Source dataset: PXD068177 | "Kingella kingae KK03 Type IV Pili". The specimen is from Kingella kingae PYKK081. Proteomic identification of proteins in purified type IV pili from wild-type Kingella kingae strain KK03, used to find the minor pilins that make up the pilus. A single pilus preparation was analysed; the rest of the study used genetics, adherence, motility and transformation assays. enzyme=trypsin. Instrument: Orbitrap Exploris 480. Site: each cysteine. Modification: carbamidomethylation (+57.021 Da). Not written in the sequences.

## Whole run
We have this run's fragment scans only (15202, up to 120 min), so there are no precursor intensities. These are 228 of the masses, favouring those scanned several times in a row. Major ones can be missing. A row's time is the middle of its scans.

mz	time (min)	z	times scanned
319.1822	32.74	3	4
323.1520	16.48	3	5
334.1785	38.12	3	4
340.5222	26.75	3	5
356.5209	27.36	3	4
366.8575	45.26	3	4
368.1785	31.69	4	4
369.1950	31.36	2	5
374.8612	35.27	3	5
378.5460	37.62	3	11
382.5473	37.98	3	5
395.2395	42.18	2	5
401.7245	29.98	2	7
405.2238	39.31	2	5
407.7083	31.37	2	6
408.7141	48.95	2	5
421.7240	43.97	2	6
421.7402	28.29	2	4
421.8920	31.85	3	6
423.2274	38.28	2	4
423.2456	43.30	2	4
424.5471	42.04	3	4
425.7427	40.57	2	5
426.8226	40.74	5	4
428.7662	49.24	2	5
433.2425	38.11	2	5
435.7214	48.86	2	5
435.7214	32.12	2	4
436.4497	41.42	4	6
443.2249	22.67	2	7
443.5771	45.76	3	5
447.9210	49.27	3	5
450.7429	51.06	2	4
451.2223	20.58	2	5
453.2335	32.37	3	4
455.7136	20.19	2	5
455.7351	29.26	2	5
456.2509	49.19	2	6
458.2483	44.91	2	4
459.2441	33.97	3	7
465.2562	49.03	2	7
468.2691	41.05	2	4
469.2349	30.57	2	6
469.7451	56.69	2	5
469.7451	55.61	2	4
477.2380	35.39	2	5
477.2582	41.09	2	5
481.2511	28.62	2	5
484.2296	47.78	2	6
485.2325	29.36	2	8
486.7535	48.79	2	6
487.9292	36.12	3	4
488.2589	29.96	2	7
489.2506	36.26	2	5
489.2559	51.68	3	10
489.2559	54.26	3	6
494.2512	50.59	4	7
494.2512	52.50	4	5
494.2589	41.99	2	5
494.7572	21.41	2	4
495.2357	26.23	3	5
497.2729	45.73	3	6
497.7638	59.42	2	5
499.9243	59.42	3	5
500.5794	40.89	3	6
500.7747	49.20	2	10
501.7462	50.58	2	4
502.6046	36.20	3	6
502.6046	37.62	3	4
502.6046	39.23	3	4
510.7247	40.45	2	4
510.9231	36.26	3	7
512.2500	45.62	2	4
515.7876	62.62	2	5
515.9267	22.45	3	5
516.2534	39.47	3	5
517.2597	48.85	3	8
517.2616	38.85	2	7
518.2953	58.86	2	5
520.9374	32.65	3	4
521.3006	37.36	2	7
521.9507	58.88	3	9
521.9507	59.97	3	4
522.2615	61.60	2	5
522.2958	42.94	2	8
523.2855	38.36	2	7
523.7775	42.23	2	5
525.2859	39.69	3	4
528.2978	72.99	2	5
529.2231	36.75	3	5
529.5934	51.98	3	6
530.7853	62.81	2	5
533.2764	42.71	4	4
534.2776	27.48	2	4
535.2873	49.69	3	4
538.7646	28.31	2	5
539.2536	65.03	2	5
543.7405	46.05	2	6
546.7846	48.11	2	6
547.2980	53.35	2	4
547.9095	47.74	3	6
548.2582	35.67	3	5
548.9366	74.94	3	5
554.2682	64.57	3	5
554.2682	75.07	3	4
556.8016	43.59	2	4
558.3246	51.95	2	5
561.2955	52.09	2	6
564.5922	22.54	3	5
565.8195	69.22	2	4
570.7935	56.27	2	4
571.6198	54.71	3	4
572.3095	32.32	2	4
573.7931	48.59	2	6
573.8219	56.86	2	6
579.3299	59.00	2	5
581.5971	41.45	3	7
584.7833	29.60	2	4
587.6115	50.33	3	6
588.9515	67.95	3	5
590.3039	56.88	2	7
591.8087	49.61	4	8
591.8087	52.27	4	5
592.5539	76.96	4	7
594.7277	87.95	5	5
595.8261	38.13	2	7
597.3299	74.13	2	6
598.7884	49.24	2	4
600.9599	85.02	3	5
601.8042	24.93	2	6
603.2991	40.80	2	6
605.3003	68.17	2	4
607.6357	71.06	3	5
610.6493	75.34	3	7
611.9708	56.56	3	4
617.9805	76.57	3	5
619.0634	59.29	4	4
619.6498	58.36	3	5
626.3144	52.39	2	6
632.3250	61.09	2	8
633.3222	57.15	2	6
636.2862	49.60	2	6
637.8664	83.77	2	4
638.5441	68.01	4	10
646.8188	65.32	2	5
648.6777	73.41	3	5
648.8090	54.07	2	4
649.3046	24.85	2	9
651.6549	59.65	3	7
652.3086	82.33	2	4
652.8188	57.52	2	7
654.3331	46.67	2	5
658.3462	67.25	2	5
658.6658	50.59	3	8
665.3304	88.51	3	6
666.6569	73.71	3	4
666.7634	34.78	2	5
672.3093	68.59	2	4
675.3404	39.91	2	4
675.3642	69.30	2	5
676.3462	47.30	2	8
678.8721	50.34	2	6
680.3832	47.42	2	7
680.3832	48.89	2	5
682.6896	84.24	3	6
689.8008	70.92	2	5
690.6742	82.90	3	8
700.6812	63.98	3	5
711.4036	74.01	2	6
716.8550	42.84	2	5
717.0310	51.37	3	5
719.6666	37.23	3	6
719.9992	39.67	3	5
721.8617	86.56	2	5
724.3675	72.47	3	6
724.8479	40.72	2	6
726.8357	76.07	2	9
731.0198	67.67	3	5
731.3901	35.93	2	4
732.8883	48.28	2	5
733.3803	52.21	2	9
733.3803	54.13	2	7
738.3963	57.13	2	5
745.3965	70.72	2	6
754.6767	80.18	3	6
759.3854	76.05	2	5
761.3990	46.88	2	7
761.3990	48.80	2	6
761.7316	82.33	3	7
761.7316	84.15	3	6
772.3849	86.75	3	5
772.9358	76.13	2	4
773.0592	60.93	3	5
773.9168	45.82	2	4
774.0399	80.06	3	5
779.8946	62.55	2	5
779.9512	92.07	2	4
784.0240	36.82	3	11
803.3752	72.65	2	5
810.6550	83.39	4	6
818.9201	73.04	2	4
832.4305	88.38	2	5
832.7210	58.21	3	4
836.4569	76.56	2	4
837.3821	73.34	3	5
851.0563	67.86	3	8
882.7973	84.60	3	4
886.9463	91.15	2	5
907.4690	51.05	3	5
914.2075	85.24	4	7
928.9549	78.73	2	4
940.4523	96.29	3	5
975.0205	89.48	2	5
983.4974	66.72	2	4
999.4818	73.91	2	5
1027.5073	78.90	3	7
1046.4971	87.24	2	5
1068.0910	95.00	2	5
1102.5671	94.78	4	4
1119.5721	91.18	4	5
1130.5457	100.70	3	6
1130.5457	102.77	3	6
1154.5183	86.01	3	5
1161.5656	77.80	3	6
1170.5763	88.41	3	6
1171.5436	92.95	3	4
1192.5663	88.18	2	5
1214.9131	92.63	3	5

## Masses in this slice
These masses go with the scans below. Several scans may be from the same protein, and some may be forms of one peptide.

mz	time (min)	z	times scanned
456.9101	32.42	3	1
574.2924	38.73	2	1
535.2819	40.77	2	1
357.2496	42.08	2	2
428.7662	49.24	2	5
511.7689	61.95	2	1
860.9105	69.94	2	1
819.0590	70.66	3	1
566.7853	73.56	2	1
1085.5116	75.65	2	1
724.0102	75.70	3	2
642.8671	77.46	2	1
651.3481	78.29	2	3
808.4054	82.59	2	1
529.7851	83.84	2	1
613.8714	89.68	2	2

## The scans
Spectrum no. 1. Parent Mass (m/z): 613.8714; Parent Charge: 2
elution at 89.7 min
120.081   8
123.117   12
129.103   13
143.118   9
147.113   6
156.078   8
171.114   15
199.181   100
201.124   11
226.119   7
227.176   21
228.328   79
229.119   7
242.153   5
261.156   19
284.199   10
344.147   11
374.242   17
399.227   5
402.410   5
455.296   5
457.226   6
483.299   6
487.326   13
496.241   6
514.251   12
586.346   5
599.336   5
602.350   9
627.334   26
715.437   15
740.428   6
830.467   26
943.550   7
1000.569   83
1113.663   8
Fragment ions: {"147.113": "y1 +K", "261.156": "y2 +N", "374.242": "y3 +L", "487.326": "y4 +I", "602.350": "y5 +D", "715.437": "y6 +I", "830.467": "y7 +D", "943.550": "y8 +L", "1000.569": "y9 +G", "1113.663": "y10 +I", "227.176": "b2 +II", "284.199": "b3 +G", "740.428": "b7", "129.103": "y1-H2O", "199.181": "a2", "143.118": "internal IG-CO", "171.114": "internal IG", "201.124": "internal LD-CO", "229.119": "internal LD", "344.147": "internal DID", "399.227": "internal IGLD"}
Suggested sequence: IIGLDIDILNK (0.99)

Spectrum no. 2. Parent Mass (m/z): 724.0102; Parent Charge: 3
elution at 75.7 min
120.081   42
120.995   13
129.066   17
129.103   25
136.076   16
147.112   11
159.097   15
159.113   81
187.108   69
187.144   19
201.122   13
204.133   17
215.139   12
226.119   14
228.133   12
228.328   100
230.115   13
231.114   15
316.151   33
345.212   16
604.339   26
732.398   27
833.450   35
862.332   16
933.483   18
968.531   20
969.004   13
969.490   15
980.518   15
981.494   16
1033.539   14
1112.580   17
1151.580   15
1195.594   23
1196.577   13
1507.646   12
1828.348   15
Fragment ions: {"604.339": "y5", "732.398": "y6 +Q", "833.450": "y7 +T", "980.518": "y8 +F", "1195.594": "y11 +SGA", "862.332": "b8", "1033.539": "y9-H2O", "120.081": "immonium F"}
Suggested sequence: QFNNDADGISGAFTQTVQTR (0.90)

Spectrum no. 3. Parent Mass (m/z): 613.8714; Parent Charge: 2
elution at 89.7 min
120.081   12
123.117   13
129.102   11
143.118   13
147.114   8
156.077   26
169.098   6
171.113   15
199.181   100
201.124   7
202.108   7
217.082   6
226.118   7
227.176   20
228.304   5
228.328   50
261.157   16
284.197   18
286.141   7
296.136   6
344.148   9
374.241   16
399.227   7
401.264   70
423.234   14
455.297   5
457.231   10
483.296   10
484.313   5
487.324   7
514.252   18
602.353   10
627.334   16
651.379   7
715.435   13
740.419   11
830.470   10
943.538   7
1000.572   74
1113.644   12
Same precursor as scan 1 and at about the same time. Shared peaks include scan 1's y3, y4, y5, y6, y7, y8, y9 and y10.
Fragment ions: {"147.114": "y1 +K", "261.157": "y2 +N", "374.241": "y3 +L", "487.324": "y4 +I", "602.353": "y5 +D", "715.435": "y6 +I", "830.470": "y7 +D", "943.538": "y8 +L", "1000.572": "y9 +G", "1113.644": "y10 +I", "227.176": "b2 +II", "284.197": "b3 +G", "740.419": "b7", "129.102": "y1-H2O", "199.181": "a2", "143.118": "internal IG-CO", "171.113": "internal IG", "286.141": "internal GLD", "344.148": "internal DID", "399.227": "internal IGLD", "457.231": "internal LDID"}
Suggested sequence: IIGLDIDILNK (0.99)

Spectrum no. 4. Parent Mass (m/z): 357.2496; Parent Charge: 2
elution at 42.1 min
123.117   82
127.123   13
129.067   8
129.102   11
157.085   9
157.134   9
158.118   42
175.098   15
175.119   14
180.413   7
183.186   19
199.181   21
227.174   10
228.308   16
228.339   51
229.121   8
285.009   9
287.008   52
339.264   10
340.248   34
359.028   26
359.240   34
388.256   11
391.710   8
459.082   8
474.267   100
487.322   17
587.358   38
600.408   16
Fragment ions: {"388.256": "y4", "487.322": "y5 +V", "600.408": "y6 +L", "227.174": "b2 +IL", "129.102": "y1-H2O", "199.181": "a2"}
Suggested sequence: ILVVAAK (0.90)

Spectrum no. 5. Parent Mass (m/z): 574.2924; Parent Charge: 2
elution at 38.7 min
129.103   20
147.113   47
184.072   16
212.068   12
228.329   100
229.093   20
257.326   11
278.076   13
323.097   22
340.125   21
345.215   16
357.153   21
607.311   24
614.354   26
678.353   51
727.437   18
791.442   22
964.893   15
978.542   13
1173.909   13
Fragment ions: {"147.113": "y1 +K", "607.311": "y5", "678.353": "y6 +A", "791.442": "y7 +L", "229.093": "b2 +NN", "357.153": "b3 +Q", "129.103": "y1-H2O", "614.354": "y6-CH4SO", "727.437": "y7-CH4SO", "212.068": "b2-NH3", "340.125": "b3-NH3"}
Suggested sequence: NNQLAAM(ox)ELK (0.99)

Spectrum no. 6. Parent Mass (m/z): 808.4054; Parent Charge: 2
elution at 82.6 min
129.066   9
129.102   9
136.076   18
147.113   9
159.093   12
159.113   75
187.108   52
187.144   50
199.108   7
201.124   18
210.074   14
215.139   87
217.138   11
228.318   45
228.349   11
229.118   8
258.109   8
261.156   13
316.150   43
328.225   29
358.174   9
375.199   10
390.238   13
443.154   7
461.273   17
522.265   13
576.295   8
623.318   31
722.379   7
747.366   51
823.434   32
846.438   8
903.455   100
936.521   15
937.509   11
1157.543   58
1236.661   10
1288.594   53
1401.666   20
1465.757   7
Fragment ions: -
Suggested sequence: no confident match

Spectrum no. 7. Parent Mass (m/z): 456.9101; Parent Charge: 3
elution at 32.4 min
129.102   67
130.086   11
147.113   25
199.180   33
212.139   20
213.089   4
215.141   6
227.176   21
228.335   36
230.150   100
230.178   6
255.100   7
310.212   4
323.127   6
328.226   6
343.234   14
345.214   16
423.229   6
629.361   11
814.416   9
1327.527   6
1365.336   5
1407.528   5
Fragment ions: {"147.113": "y1 +K", "423.229": "y10+++", "215.141": "b2 +TL", "328.226": "b3 +L", "129.102": "y1-H2O", "130.086": "y1-NH3", "310.212": "b3-H2O", "814.416": "b7-H2O"}
Suggested sequence: TLLNQFDQYVK (0.70)

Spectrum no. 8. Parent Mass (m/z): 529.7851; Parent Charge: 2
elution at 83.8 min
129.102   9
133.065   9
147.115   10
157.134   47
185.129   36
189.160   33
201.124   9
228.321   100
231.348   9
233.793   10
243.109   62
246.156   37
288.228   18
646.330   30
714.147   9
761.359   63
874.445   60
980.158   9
Fragment ions: {"246.156": "y2 +AR", "646.330": "y5 +WVD", "761.359": "y6 +D", "874.445": "y7 +L", "185.129": "b2 +AL", "157.134": "a2"}
Suggested sequence: ALLDWVDAR (0.99)

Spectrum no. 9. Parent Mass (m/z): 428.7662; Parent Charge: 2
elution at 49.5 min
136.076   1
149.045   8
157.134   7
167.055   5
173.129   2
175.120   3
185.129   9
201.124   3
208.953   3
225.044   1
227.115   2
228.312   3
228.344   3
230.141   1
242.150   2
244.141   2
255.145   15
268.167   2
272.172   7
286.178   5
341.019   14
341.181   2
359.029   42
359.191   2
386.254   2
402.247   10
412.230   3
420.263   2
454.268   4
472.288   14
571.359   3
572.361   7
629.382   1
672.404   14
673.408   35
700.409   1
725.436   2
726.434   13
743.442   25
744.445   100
Fragment ions: -
Suggested sequence: none found

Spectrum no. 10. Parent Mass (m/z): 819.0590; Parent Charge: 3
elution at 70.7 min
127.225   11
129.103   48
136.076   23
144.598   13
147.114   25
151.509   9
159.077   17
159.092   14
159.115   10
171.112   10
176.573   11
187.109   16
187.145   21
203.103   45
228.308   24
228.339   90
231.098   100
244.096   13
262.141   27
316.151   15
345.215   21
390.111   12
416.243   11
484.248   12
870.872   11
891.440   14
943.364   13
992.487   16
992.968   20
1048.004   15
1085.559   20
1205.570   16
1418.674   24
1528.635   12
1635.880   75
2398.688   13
Fragment ions: {"147.114": "y1 +K", "262.141": "y2 +D", "1205.570": "y11", "1418.674": "y13 +NV", "891.440": "y16++ +TVY", "992.487": "y18++ +SD", "231.098": "b2 +TE", "129.103": "y1-H2O", "1048.004": "y19-NH3++", "203.103": "a2", "316.151": "internal DTV", "136.076": "immonium Y"}
Suggested sequence: TEIQSDTVYNVDHSSGAYLIDK (0.90)

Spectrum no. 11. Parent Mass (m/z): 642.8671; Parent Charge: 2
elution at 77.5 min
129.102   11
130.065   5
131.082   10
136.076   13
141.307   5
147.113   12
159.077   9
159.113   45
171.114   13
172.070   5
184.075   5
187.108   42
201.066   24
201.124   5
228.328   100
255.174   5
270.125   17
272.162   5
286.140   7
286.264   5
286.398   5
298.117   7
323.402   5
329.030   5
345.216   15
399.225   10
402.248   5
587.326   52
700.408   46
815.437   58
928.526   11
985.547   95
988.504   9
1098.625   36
Fragment ions: {"402.248": "y4", "587.326": "y6 +GQ", "700.408": "y7 +I", "815.437": "y8 +D", "928.526": "y9 +L", "985.547": "y10 +G", "1098.625": "y11 +I", "187.108": "b2 +SV", "159.113": "a2", "171.114": "internal IG", "286.140": "internal GLD", "399.225": "internal IGLD"}
Suggested sequence: SVIGLDIGQGGIR (0.99)

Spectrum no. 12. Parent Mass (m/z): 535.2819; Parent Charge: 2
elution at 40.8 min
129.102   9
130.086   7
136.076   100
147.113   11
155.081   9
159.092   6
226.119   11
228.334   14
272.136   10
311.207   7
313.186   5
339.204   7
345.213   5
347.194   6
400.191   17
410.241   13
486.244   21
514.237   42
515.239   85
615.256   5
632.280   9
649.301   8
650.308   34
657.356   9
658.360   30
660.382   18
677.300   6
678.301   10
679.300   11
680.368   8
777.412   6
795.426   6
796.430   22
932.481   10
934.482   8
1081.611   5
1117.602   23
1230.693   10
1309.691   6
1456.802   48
Fragment ions: -
Suggested sequence: no peptide assigned

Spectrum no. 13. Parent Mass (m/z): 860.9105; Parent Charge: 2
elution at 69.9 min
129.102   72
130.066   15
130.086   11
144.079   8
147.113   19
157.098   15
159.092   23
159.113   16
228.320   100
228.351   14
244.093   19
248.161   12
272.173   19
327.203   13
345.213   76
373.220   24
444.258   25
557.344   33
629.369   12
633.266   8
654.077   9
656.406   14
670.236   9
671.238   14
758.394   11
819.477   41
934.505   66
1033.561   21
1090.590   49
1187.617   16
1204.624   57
Fragment ions: {"272.173": "y2 +PR", "373.220": "y3 +T", "444.258": "y4 +A", "557.344": "y5 +L", "656.406": "y6 +V", "819.477": "y7 +Y", "934.505": "y8 +D", "1033.561": "y9 +V", "1090.590": "y10 +G", "1204.624": "y11 +N", "1187.617": "y11-NH3", "670.236": "b7-H2O", "671.238": "b7-NH3", "129.102": "internal GV-CO", "157.098": "internal GV"}
Suggested sequence: EDGSQNGVDYVLATPR (0.99)

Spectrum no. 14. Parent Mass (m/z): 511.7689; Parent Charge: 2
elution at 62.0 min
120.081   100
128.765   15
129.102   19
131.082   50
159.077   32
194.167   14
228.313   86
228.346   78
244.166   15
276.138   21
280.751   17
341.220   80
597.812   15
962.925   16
Fragment ions: {"244.166": "y2 +PK", "341.220": "y3 +P", "159.077": "b2 +SA", "129.102": "y1-H2O", "131.082": "a2", "120.081": "immonium F"}
Suggested sequence: SAFQFTPPK (0.65)

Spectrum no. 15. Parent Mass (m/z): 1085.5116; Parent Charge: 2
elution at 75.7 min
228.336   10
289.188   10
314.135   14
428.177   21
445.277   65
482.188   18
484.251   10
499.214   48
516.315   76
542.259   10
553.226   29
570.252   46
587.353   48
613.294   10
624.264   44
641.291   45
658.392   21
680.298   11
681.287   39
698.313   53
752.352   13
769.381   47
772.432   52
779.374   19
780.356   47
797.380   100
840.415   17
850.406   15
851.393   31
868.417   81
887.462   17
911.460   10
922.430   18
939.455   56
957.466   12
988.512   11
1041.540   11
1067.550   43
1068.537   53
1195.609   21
Fragment ions: {"1195.609": "y11"}
Suggested sequence: QFNNDADGISGAFTQTVQTR (0.60)

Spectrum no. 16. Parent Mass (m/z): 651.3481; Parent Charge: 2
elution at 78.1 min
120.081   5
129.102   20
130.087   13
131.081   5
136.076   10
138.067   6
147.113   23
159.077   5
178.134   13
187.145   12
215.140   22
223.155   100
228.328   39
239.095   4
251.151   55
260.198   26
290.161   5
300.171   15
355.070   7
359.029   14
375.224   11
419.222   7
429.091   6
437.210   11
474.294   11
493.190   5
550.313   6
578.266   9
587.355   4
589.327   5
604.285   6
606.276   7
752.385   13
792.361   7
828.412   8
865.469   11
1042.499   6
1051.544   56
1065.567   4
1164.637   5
Fragment ions: {"147.113": "y1 +K", "260.198": "y2 +L", "375.224": "y3 +D", "474.294": "y4 +V", "589.327": "y5 +D", "752.385": "y6 +Y", "865.469": "y7 +L", "1051.544": "y8 +W", "1164.637": "y9 +I", "251.151": "b2 +HI", "550.313": "b4 +WL", "828.412": "b6 +YD", "1042.499": "b8 +VD", "129.102": "y1-H2O", "130.087": "y1-NH3", "419.222": "b3-H2O", "223.155": "a2", "300.171": "internal IW", "578.266": "internal WLYD", "136.076": "immonium Y"}
Suggested sequence: HIWLYDVDLK (0.99)

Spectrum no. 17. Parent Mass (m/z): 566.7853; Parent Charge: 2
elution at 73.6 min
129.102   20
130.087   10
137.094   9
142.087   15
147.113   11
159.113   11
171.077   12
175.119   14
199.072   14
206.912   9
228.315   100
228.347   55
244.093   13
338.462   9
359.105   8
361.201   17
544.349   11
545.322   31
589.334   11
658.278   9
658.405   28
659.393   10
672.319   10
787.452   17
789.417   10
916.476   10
Fragment ions: {"175.119": "y1 +R", "361.201": "y2 +W", "545.322": "y4 +AL", "658.405": "y5 +L", "787.452": "y6 +E", "199.072": "b2-H2O"}
Suggested sequence: ESEELALWR (0.99)

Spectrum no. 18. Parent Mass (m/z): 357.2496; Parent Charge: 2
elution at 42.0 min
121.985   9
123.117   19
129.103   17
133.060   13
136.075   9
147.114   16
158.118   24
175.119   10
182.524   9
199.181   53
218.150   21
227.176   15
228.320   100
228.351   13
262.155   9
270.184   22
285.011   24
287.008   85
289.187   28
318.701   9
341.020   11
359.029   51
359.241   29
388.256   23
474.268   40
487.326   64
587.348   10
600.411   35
The same precursor as scan 4 and at about the same time. Shared peaks include that scan's b2, y4, y5 and y6.
Fragment ions: {"147.114": "y1 +K", "218.150": "y2 +A", "289.187": "y3 +A", "388.256": "y4 +V", "487.326": "y5 +V", "600.411": "y6 +L", "227.176": "b2 +IL", "129.103": "y1-H2O", "199.181": "a2", "270.184": "internal VVA"}
Suggested sequence: ILVVAAK (0.99)

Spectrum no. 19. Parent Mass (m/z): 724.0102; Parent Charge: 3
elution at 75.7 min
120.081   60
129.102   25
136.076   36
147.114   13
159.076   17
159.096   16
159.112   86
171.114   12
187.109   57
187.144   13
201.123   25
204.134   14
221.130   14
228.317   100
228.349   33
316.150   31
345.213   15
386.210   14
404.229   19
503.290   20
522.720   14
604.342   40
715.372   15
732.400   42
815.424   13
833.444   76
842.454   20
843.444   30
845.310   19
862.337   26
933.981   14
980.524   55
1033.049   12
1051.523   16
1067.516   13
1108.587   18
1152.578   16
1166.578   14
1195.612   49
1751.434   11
The same precursor as scan 2 and at about the same time. Recurring here: scan 2's b8, y5, y6, y7, y8 and y11.
Fragment ions: {"404.229": "y3 +QTR", "503.290": "y4 +V", "604.342": "y5 +T", "732.400": "y6 +Q", "833.444": "y7 +T", "980.524": "y8 +F", "1108.587": "y10 +GA", "1195.612": "y11 +S", "862.337": "b8", "386.210": "y3-H2O", "715.372": "y6-NH3", "815.424": "y7-H2O", "845.310": "b8-NH3", "171.114": "internal GI", "201.123": "internal IS", "120.081": "immonium F"}
Suggested sequence: QFNNDADGISGAFTQTVQTR (0.90)

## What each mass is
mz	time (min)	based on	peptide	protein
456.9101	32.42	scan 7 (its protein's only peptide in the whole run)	TLLNQFDQYVK (uncertain)	lon, if the peptide is right (rests on one peptide)
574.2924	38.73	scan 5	NNQLAAM(ox)ELK	lolA
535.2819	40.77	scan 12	unknown	-
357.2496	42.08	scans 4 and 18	ILVVAAK	pilM
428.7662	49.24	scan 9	unknown	-
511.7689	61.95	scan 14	SAFQFTPPK (uncertain)	lolA, if the peptide is right
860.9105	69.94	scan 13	EDGSQNGVDYVLATPR	lolA
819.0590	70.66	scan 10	TEIQSDTVYNVDHSSGAYLIDK	ypmQ
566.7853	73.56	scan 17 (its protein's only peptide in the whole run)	ESEELALWR	lptE (rests on one peptide)
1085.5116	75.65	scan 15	QFNNDADGISGAFTQTVQTR (uncertain)	lolA, if the peptide is right
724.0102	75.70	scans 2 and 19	QFNNDADGISGAFTQTVQTR	lolA
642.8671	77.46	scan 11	SVIGLDIGQGGIR	pilM
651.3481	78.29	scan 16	HIWLYDVDLK	lolA
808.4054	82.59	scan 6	unknown	-
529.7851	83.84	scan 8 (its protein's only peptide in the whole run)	ALLDWVDAR	petB (rests on one peptide)
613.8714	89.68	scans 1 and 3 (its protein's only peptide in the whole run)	IIGLDIDILNK	ABC transporter arginine-binding protein 2 (A0AAX2J1P2) (rests on one peptide)

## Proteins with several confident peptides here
- Scans 2, 5, 13, 16 and 19: 4 peptides of Outer-membrane lipoprotein carrier protein (lolA, A0AAX2J104). These scans cover residues 30-49, 85-94, 127-142 and 157-166 of its 204 residues. Scans 14 and 15 may belong here too.
- Scans 4, 11 and 18: 2 peptides of PilM (pilM, B6SE76). These scans cover residues 22-34 and 151-157 of its 367 residues.